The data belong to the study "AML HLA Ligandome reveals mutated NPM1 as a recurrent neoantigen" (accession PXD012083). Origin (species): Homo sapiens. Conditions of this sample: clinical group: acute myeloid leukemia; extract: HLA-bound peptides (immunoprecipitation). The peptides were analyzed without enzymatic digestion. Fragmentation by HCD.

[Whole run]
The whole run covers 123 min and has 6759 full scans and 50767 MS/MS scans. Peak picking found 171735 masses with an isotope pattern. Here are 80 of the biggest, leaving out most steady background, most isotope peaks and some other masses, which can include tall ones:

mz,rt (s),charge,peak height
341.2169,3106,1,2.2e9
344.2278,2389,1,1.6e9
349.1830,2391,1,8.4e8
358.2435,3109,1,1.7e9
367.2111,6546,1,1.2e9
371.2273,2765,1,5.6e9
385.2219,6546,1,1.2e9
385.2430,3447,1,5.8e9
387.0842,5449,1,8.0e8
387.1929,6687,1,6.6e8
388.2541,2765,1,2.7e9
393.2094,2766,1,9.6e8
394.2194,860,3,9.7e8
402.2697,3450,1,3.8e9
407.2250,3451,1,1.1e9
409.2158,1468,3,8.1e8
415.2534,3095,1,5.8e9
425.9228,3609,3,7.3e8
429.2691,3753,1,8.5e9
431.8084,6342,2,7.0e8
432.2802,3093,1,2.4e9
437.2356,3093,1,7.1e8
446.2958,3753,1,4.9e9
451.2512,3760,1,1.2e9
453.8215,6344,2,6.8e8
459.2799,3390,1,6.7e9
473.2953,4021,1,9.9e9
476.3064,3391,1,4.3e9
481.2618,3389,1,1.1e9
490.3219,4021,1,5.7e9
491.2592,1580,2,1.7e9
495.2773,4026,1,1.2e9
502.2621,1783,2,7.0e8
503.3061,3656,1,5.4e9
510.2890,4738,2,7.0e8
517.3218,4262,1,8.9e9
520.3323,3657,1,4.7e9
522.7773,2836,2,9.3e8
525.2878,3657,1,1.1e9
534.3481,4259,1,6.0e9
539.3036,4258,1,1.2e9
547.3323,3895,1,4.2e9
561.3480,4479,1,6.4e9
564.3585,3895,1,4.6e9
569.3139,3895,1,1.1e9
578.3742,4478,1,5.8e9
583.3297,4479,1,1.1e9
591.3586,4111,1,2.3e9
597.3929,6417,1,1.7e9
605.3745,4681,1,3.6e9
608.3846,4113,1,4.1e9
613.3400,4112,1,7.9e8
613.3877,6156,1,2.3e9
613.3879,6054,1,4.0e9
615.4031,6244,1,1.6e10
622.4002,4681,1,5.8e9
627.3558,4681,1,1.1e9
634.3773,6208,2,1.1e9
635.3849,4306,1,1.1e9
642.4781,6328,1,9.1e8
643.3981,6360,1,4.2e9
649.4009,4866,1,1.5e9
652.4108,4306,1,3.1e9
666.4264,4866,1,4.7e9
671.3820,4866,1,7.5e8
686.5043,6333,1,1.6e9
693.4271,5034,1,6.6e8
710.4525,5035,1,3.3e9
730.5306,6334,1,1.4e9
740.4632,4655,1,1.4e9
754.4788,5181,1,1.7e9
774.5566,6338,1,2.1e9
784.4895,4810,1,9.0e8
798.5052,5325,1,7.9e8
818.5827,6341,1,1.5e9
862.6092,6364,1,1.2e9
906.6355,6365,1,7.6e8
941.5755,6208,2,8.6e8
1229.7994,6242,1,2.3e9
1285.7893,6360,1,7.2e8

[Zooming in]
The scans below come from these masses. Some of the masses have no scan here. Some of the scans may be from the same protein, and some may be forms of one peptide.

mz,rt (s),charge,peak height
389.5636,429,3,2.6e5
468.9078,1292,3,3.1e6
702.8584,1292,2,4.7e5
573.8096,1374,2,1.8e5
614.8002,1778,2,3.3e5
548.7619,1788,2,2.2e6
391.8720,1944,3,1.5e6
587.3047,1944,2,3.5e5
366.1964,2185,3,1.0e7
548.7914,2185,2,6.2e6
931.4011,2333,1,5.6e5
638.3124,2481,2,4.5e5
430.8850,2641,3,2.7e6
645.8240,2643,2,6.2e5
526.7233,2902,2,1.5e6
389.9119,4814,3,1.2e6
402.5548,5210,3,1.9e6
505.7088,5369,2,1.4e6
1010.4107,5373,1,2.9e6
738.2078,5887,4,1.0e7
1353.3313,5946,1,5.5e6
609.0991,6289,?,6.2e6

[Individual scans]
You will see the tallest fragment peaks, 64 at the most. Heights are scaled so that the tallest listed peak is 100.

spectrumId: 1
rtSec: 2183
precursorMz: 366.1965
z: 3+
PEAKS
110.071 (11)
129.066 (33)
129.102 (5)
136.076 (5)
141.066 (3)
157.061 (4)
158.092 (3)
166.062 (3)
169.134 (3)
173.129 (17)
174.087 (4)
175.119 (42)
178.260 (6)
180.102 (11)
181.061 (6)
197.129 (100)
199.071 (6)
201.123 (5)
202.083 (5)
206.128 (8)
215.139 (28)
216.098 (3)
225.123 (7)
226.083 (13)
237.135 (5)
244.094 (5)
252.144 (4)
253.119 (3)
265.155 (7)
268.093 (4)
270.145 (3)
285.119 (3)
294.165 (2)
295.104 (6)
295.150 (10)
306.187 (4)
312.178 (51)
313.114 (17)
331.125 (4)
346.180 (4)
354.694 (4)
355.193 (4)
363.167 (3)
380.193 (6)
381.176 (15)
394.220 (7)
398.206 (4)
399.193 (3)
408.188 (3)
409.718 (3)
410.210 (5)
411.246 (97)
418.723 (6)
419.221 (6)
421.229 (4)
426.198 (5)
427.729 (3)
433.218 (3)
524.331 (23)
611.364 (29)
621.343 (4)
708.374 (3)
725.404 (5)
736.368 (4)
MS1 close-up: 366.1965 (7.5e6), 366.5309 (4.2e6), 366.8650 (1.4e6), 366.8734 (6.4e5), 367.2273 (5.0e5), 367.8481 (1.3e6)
Best candidate: EIENSIVHR
Assignment confidence: secure
Ions assigned:
110.071	Imm-H
158.092	y(1)-NH3
173.129	internal-SI-CO
174.087	internal-NS-CO
175.119	y(1)
201.123	internal-SI
202.083	internal-NS
206.128	y(3)^2+
215.139	a(2)
216.098	internal-EN-CO
225.123	b(2)-H2O
226.083	internal-EN-H2O
237.135	internal-VH
244.094	internal-EN
294.165	y(2)-H2O
295.150	y(2)-NH3
306.187	y(5)^2+
312.178	y(2)
313.114	internal-ENS-H2O
331.125	internal-ENS
354.694	y(6)-NH3^2+
394.220	y(3)-NH3
411.246	y(3)
418.723	y(7)-H2O^2+
419.221	y(7)-H2O^2+ 13C
427.729	y(7)^2+
524.331	y(4)
611.364	y(5)
708.374	y(6)-NH3
725.404	y(6)

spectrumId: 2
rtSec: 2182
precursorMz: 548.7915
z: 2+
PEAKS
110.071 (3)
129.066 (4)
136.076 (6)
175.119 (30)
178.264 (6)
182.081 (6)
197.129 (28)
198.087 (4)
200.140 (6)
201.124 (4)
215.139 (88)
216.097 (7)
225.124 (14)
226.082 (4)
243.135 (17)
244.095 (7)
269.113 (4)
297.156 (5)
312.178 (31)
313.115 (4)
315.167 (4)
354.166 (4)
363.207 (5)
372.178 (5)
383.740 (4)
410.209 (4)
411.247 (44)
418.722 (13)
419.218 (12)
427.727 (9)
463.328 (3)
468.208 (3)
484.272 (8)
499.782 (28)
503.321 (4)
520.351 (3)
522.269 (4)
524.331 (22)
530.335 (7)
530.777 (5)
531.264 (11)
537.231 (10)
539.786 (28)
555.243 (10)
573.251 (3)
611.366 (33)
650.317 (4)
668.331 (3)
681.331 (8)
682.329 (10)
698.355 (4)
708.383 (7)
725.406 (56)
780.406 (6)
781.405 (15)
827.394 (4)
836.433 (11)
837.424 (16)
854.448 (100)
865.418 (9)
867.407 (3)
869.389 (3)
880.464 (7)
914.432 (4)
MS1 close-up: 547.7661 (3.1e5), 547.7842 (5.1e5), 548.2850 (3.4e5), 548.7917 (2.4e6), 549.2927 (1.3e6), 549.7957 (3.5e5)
Same neutral mass as scan 1, at another charge and at about the same time. Shared peaks include scan 1's y(1), y(2), y(3), y(4), y(5), y(6) and y(7)^2+.
Best candidate: EIENSIVHR
Assignment confidence: secure
Ions assigned:
110.071	Imm-H
175.119	y(1)
201.124	internal-SI
215.139	a(2)
216.097	internal-EN-CO
225.124	b(2)-H2O
226.082	internal-EN-H2O
243.135	b(2)
244.095	internal-EN
297.156	internal-NSI-H2O
312.178	y(2)
315.167	internal-NSI
354.166	b(3)-H2O
363.207	y(6)^2+
372.178	b(3)
411.247	y(3)
418.722	y(7)-H2O^2+
419.218	y(7)-NH3^2+
427.727	y(7)^2+
468.208	b(4)-H2O
484.272	y(8)^2+
524.331	y(4)
539.786	prec-H2O^2+
555.243	b(5)-H2O
573.251	b(5)
611.366	y(5)
668.331	b(6)-H2O
708.383	y(6)-NH3
725.406	y(6)
836.433	y(7)-H2O
837.424	y(7)-NH3
854.448	y(7)

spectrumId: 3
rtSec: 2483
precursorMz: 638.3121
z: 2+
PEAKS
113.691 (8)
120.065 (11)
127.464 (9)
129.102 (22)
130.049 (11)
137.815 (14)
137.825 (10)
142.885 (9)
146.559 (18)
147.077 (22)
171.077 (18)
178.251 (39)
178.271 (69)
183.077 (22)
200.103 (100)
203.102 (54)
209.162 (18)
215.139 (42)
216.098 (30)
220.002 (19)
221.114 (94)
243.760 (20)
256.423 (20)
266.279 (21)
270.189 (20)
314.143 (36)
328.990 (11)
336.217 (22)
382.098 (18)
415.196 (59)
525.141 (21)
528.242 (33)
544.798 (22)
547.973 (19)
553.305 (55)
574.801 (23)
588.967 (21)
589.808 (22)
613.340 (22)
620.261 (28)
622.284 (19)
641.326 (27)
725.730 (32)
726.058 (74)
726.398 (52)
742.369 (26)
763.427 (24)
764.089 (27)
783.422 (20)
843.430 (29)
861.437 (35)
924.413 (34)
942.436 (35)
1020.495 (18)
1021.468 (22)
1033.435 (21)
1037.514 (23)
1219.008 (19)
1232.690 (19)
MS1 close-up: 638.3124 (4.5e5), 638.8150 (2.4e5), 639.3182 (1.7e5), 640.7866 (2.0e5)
Best candidate: AQNTPSGTNALTT
Assignment confidence: secure
Ions assigned:
120.065	y(1)
183.077	b(2)-NH3
200.103	b(2)
203.102	y(2)-H2O
221.114	y(2)
314.143	b(3)
415.196	b(4)
528.242	internal-PSGTNA
843.430	y(9)-H2O
861.437	y(9)
924.413	b(10)-H2O
942.436	b(10)
1037.514	b(11)-H2O

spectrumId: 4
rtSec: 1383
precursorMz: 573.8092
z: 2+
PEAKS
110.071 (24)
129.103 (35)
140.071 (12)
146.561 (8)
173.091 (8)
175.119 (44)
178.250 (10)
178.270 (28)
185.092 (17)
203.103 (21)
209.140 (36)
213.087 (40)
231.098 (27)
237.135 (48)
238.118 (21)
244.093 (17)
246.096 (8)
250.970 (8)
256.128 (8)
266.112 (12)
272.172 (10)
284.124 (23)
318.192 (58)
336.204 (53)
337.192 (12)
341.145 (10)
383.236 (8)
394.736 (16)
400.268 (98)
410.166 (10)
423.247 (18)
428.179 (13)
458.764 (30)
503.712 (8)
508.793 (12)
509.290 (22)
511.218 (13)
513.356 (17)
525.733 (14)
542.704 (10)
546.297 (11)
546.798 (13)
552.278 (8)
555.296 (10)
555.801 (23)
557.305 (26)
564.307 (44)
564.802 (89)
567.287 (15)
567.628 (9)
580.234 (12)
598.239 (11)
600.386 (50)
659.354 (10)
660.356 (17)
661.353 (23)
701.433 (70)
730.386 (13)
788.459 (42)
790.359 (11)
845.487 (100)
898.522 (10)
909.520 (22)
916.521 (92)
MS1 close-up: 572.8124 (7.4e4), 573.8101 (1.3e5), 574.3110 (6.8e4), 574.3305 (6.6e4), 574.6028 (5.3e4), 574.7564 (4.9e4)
Best candidate: ETAGSTSIPKR
Assignment confidence: secure
Ions assigned:
173.091	internal-TA
175.119	y(1)
203.103	a(2)
213.087	b(2)-H2O
231.098	b(2)
284.124	b(3)-H2O
341.145	b(4)-H2O
394.736	y(7)^2+
400.268	y(3)
423.247	y(8)^2+
428.179	b(5)-H2O
458.764	y(9)^2+
509.290	y(10)^2+
513.356	y(4)
564.802	prec-H2O^2+
600.386	y(5)
701.433	y(6)
788.459	y(7)
845.487	y(8)
898.522	y(9)-H2O
916.521	y(9)

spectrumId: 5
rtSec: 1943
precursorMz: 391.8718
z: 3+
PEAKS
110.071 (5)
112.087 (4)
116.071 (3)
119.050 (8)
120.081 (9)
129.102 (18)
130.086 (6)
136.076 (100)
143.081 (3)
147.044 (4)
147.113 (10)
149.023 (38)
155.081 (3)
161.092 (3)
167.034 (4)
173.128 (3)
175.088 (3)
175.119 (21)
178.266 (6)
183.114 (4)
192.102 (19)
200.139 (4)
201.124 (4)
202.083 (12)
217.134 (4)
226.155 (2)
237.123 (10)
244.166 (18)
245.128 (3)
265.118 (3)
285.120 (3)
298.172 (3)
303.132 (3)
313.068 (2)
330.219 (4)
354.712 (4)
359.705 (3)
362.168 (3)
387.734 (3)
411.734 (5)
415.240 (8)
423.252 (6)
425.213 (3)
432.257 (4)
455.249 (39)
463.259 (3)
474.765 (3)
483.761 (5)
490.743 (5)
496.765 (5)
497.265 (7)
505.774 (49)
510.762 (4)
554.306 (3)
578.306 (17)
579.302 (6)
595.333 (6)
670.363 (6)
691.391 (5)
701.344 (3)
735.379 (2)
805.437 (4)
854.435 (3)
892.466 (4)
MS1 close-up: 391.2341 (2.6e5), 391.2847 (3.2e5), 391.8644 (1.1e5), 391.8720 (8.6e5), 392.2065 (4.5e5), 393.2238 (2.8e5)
Best candidate: YTSNIYTRR
Assignment confidence: secure
Ions assigned:
112.087	Imm-R-NH3
136.076	Imm-Y
175.119	y(1)
202.083	internal-SN
237.123	a(2)
265.118	b(2)
285.120	internal-TSN-H2O
298.172	y(4)^2+
303.132	internal-TSN
354.712	y(5)^2+
411.734	y(6)^2+
415.240	y(3)-NH3
455.249	y(7)^2+
496.765	y(8)-H2O^2+
497.265	y(8)-NH3^2+
505.774	y(8)^2+
578.306	y(4)-NH3
595.333	y(4)
691.391	y(5)-NH3
805.437	y(6)-NH3
892.466	y(7)-NH3

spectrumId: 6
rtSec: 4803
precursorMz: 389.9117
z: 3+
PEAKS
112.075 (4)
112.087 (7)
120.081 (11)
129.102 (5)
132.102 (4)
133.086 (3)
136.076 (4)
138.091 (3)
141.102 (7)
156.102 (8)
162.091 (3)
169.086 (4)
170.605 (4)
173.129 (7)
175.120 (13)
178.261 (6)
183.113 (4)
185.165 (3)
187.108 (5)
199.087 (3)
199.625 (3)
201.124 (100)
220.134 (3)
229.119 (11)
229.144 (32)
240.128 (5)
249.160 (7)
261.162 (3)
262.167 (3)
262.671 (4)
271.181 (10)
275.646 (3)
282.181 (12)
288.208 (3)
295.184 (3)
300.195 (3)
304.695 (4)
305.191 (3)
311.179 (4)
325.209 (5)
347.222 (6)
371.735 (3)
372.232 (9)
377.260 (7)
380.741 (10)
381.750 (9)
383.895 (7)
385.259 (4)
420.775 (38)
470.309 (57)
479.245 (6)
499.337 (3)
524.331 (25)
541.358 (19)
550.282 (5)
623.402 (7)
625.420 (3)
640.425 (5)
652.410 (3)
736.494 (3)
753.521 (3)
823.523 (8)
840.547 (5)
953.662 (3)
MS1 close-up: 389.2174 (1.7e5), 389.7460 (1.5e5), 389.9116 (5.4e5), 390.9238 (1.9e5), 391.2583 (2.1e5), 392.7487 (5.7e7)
Best candidate: DIVSLVPRLR
Assignment confidence: secure
Ions assigned:
112.087	Imm-R-NH3
175.120	y(1)
187.108	internal-VS
201.124	a(2)
229.119	b(2)
262.671	y(4)-NH3^2+
271.181	y(4)^2+
288.208	y(2)
300.195	a(3)
377.260	y(6)^2+
420.775	y(7)^2+
470.309	y(8)^2+
524.331	y(4)-NH3
541.358	y(4)
623.402	y(5)-NH3
640.425	y(5)
736.494	y(6)-NH3
753.521	y(6)
823.523	y(7)-NH3
840.547	y(7)

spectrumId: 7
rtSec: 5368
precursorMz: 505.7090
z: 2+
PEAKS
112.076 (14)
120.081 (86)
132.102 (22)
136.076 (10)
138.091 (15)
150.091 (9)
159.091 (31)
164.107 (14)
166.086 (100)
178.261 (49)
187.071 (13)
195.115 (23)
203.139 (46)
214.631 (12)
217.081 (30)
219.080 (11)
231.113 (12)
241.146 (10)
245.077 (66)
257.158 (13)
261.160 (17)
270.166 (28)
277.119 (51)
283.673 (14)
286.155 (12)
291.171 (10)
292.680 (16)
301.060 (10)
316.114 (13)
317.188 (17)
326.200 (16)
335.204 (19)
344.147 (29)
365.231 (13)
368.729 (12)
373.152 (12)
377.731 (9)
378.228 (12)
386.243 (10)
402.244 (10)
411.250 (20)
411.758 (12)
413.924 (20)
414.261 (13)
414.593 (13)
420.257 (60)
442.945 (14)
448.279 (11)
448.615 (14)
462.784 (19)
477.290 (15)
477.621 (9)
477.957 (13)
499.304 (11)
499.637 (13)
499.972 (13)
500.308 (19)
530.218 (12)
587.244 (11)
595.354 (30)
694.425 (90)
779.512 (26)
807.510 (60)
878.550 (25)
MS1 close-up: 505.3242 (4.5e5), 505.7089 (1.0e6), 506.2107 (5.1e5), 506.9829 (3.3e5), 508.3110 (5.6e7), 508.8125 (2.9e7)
Best candidate: DEVWGEEF
Assignment confidence: probable
Ions assigned:
120.081	Imm-F
159.091	Imm-W
166.086	y(1)
217.081	a(2)
245.077	b(2)
277.119	y(2)-H2O
316.114	internal-GEE
344.147	b(3)
373.152	internal-WGE
530.218	b(4)
587.244	b(5)

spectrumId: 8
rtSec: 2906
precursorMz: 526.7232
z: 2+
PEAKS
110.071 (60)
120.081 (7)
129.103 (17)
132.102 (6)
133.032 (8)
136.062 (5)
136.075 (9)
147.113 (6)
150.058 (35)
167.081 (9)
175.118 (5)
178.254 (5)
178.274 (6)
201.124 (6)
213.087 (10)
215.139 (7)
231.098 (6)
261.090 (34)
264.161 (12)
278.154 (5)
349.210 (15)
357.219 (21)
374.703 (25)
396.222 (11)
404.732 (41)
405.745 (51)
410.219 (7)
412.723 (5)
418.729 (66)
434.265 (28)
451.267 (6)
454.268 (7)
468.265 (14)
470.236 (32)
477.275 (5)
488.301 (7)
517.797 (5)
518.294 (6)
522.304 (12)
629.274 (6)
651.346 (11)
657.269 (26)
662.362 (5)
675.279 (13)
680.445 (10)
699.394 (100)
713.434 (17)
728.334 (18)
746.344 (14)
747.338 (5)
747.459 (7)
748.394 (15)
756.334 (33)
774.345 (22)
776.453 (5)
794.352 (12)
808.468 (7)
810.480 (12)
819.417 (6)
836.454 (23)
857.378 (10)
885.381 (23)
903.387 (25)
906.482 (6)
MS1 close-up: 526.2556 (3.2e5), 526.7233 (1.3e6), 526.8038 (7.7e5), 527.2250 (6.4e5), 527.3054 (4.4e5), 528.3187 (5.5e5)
Best candidate: EEERMVEM
Assignment confidence: probable
Ions assigned:
150.058	y(1)
231.098	a(2)
261.090	y(2)-H2O
657.269	b(5)-H2O
675.279	b(5)
756.334	b(6)-H2O
774.345	b(6)
794.352	y(6)
885.381	b(7)-H2O
903.387	b(7)

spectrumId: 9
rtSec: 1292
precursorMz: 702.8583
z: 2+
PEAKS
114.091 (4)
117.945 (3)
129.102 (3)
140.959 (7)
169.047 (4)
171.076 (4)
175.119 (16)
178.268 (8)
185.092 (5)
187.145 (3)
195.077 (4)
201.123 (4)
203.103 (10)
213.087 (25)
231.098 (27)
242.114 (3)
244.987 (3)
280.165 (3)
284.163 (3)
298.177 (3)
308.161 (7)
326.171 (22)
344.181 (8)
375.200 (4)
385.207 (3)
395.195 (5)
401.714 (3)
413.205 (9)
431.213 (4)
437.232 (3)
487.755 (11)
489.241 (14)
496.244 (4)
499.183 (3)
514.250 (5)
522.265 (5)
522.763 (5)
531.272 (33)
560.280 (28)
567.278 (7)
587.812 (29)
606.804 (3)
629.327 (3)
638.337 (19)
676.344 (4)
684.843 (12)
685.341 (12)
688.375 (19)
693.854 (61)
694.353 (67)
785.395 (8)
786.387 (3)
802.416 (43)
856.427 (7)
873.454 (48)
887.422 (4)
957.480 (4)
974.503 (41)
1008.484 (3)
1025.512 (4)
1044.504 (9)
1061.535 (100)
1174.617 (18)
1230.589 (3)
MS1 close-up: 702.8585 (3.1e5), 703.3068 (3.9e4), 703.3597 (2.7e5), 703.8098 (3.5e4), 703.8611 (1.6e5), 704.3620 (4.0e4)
Best candidate: ETISTANKANAER
Assignment confidence: secure
Ions assigned:
175.119	y(1)
201.123	internal-IS
203.103	a(2)
213.087	b(2)-H2O
231.098	b(2)
326.171	b(3)-H2O
344.181	b(3)
375.200	y(3)
401.714	y(7)^2+
413.205	b(4)-H2O
431.213	b(4)
437.232	y(8)^2+
487.755	y(9)^2+
489.241	y(4)
514.250	b(5)-H2O
522.265	y(10)-H2O^2+
522.763	y(10)-NH3^2+
531.272	y(10)^2+
560.280	y(5)
587.812	y(11)^2+
606.804	b(12)-H2O^2+
629.327	y(12)-H2O^2+
638.337	y(12)^2+
688.375	y(6)
693.854	prec-H2O^2+
694.353	prec-NH3^2+
785.395	y(7)-NH3
802.416	y(7)
856.427	y(8)-NH3
873.454	y(8)
957.480	y(9)-NH3
974.503	y(9)
1044.504	y(10)-NH3
1061.535	y(10)
1174.617	y(11)
1230.589	b(12)

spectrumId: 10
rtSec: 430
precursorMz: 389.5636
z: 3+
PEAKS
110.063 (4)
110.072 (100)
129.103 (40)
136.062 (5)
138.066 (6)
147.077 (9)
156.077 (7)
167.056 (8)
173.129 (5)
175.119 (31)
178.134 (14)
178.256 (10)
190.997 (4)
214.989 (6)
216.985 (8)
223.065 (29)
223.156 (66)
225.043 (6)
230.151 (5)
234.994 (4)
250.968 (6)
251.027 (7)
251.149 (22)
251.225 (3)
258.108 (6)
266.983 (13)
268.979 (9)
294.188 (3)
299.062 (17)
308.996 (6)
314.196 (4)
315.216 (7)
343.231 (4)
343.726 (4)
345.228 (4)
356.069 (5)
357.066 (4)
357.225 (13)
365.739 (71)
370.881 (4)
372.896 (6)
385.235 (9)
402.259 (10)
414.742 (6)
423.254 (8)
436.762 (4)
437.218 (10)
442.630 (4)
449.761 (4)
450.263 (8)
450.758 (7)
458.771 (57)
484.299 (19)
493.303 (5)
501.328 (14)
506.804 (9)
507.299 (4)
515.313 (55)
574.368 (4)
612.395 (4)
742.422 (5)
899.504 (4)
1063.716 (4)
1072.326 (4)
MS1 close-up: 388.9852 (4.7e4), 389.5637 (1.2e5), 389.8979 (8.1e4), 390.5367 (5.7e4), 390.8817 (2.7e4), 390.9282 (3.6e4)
Best candidate: HIADTKVARR
Assignment confidence: secure
Ions assigned:
110.072	Imm-H
175.119	y(1)
223.156	a(2)
230.151	internal-TK
251.149	b(2)
314.196	y(2)-NH3
315.216	y(5)^2+
357.225	y(6)-NH3^2+
365.739	y(6)^2+
385.235	y(3)-NH3
402.259	y(3)
414.742	y(7)-NH3^2+
423.254	y(7)^2+
437.218	b(4)
449.761	y(8)-H2O^2+
450.263	y(8)-NH3^2+
458.771	y(8)^2+
484.299	y(4)-NH3
501.328	y(4)
506.804	y(9)-NH3^2+
515.313	y(9)^2+
612.395	y(5)-NH3
899.504	y(8)-NH3

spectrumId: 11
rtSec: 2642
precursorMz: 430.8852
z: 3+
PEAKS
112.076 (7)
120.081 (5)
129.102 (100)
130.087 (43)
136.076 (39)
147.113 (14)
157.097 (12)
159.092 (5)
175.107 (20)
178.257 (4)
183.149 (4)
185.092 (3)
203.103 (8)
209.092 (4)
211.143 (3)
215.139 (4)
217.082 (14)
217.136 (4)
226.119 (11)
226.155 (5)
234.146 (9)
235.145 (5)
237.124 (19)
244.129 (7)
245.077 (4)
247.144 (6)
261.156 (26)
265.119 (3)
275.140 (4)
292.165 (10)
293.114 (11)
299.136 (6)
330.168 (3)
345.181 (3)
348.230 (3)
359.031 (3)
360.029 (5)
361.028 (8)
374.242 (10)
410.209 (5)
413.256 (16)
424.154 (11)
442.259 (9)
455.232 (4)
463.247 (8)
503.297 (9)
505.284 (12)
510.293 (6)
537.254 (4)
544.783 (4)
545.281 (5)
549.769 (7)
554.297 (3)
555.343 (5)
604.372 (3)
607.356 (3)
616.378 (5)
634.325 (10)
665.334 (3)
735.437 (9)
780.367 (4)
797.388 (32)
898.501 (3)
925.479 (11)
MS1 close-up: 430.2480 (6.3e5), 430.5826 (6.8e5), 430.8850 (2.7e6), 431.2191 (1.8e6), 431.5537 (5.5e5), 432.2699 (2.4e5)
Best candidate: TTYKYEMINK
Assignment confidence: secure
Ions assigned:
129.102	y(1)-H2O
130.087	y(1)-NH3
136.076	Imm-Y
147.113	y(1)
175.107	a(2)
185.092	b(2)-H2O
203.103	b(2)
244.129	y(2)-NH3
261.156	y(2)
374.242	y(3)
424.154	internal-YEM
455.232	internal-YKY
463.247	y(7)^2+
505.284	y(4)
544.783	y(8)^2+
545.281	y(8)^2+ 13C
634.325	y(5)
780.367	y(6)-NH3
797.388	y(6)
925.479	y(7)
Probable co-eluting peptide: KVYYPKYLSK (3+), giving y(2) 234.146, y(4) 510.293, b(4) 554.297, y(6) 735.437, y(7) 898.501

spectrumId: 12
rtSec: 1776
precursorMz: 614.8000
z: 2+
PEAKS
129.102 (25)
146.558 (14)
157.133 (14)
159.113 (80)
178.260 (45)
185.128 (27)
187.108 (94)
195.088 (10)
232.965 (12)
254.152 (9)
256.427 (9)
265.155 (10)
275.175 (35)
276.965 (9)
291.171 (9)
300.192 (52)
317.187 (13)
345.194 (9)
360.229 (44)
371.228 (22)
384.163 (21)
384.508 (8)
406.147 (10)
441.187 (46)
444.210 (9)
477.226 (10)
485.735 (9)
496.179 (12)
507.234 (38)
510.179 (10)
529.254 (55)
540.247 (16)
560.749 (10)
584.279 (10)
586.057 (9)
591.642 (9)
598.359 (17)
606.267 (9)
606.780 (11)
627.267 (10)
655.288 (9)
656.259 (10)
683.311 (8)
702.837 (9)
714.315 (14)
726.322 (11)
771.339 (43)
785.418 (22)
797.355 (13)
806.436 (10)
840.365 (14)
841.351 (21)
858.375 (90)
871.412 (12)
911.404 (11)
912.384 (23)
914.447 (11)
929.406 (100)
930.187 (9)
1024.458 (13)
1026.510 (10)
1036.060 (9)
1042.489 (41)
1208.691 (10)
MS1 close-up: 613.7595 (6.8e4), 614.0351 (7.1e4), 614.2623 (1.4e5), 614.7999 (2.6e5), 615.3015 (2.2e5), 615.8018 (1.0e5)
Best candidate: no confident match

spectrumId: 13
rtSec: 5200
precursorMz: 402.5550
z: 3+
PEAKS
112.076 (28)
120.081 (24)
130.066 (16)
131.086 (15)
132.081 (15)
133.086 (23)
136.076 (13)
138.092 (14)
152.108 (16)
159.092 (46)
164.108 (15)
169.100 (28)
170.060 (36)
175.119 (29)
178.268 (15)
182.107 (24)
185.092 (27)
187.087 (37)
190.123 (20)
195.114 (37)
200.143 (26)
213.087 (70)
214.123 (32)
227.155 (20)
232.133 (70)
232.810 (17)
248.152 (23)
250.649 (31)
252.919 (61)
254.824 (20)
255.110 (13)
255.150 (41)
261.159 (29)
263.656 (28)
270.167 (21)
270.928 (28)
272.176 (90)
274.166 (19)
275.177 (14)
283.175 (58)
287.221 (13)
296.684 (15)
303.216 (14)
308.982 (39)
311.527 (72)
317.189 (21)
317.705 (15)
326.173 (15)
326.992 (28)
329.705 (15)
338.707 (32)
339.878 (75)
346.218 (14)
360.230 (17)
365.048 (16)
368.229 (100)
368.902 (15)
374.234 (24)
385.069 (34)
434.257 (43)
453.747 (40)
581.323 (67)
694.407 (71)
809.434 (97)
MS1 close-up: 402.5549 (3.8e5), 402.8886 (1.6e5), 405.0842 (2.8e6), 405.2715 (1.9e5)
Best candidate: WIPDLFMKR
Assignment confidence: secure
Ions assigned:
120.081	Imm-F
159.092	Imm-W
175.119	y(1)
272.176	a(2)
303.216	y(2)
326.173	internal-IPD
434.257	y(3)
453.747	y(7)^2+
581.323	y(4)
694.407	y(5)
809.434	y(6)

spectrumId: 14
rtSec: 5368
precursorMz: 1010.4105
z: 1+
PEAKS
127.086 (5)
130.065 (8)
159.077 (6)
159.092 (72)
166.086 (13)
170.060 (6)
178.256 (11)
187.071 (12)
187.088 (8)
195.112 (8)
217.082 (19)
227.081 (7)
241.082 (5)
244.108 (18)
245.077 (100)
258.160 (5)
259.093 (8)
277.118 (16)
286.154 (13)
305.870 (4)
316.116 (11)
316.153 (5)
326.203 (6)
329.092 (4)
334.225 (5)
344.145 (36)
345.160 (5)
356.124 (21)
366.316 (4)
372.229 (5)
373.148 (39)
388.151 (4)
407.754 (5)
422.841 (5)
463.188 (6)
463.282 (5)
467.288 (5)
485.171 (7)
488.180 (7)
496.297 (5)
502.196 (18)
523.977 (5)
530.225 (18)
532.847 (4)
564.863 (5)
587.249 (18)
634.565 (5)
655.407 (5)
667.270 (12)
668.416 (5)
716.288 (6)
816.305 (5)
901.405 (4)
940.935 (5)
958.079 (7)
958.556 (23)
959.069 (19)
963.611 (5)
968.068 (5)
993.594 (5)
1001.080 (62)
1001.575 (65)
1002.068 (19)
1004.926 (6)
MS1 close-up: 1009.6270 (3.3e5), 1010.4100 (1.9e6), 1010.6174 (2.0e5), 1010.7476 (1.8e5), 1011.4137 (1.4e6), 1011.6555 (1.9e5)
Same neutral mass as scan 7, in a different charge state and at about the same time. Recurring here: that scan's b(2), b(3), b(4), b(5) and y(1).
Best candidate: DEVWGEEF
Assignment confidence: secure
Ions assigned:
159.092	Imm-W
166.086	y(1)
217.082	a(2)
245.077	b(2)
277.118	y(2)-H2O
316.116	internal-GEE
316.153	a(3)
344.145	b(3)
373.148	internal-WGE
502.196	internal-WGEE
530.225	b(4)
587.249	b(5)
667.270	y(5)
716.288	b(6)

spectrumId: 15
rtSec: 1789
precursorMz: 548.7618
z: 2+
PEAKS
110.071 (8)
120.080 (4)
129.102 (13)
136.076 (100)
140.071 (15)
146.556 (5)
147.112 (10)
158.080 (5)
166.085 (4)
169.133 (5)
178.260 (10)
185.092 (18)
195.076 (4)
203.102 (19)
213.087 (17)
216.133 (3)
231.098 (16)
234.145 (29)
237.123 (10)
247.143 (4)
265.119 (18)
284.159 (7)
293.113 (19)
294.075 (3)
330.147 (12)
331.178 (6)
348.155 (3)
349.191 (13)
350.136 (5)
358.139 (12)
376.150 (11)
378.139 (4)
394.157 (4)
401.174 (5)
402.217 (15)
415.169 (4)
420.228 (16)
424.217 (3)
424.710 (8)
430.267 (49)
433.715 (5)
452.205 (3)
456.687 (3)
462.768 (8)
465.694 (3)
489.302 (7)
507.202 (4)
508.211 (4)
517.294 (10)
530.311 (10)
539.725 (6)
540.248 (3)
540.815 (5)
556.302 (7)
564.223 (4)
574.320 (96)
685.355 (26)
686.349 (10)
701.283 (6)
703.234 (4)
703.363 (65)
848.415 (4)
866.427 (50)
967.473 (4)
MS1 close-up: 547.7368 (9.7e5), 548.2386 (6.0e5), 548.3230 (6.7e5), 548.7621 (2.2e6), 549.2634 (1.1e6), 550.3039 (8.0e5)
Best candidate: ETYEGSPVSK
Assignment confidence: secure
Ions assigned:
129.102	y(1)-H2O
136.076	Imm-Y
147.112	y(1)
185.092	internal-SP
203.102	a(2)
213.087	b(2)-H2O
216.133	y(2)-H2O
231.098	b(2)
234.145	y(2)
237.123	internal-TY-CO
265.119	internal-TY
284.159	internal-SPV
293.113	internal-YE
350.136	internal-YEG
376.150	b(3)-H2O
394.157	b(3)
424.710	y(8)-H2O^2+
430.267	y(4)
433.715	y(8)^2+
517.294	y(5)
540.248	prec-NH3^2+
574.320	y(6)
685.355	y(7)-H2O
703.363	y(7)
848.415	y(8)-H2O
866.427	y(8)
967.473	y(9)

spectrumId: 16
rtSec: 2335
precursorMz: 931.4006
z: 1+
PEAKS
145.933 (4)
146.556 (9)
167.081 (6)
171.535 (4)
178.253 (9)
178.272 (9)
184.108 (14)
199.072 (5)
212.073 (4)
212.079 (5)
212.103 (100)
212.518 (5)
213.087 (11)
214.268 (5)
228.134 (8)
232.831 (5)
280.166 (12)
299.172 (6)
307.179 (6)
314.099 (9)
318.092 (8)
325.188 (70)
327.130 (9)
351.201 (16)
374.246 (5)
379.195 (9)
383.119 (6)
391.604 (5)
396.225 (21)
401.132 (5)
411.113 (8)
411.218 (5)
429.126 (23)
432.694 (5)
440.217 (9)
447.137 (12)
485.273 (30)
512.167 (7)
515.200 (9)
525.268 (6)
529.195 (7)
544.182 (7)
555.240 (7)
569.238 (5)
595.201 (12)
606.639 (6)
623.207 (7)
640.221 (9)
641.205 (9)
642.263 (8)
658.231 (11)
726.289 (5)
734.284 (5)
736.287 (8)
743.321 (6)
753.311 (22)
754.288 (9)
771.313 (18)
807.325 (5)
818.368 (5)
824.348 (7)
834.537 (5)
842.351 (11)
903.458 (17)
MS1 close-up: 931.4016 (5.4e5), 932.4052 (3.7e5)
Best candidate: ESDDPNLAA
Assignment confidence: probable
Ions assigned:
299.172	internal-NLA
318.092	internal-SDD
325.188	internal-PNL
327.130	internal-DPN
396.225	internal-PNLA
429.126	b(4)-H2O
447.137	b(4)
485.273	y(5)
544.182	b(5)
640.221	b(6)-H2O
641.205	b(6)-NH3
658.231	b(6)
743.321	a(7)
753.311	b(7)-H2O
754.288	b(7)-NH3
771.313	b(7)
824.348	b(8)-H2O
842.351	b(8)

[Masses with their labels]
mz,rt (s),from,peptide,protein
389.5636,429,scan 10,HIADTKVARR,EIF3L
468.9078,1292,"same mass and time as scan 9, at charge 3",ETISTANKANAER,SPC25
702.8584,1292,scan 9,ETISTANKANAER,SPC25
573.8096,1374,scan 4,ETAGSTSIPKR,NOP56
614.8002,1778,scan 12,unknown,-
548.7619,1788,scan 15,ETYEGSPVSK,RRM1
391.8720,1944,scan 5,YTSNIYTRR,RRM1
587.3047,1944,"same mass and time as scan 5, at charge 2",YTSNIYTRR,RRM1
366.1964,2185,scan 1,EIENSIVHR,UTP6
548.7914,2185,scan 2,EIENSIVHR,UTP6
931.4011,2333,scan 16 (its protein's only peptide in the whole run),ESDDPNLAA,UBE2Q1 (rests on one peptide)
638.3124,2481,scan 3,AQNTPSGTNALTT,CELF1
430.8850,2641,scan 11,TTYKYEMINK,EIF3L
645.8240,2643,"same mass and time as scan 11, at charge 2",TTYKYEMINK,EIF3L
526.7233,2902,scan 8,EEERMVEM,SPC25
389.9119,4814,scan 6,DIVSLVPRLR,ACSL3
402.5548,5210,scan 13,WIPDLFMKR,RRM1
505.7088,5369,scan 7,DEVWGEEF,RRM1
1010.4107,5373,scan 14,DEVWGEEF,RRM1
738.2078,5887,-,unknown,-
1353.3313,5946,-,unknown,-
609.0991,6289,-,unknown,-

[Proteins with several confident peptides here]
- Scans 5, 7, 13, 14 and 15: 4 peptides of Ribonucleoside-diphosphate reductase large subunit (RRM1, P23921). These scans cover residues 333-341, 360-367, 554-563 and 620-628 of its 792 residues.
- Scans 8 and 9: 2 peptides of Kinetochore protein Spc25 (SPC25, Q9HBM1). These scans cover residues 53-60 and 115-127 of its 224 residues.
- Scans 10 and 11: 2 peptides of Eukaryotic translation initiation factor 3 subunit L (EIF3L, Q9Y262). These scans cover residues 353-362 and 529-538 of its 564 residues.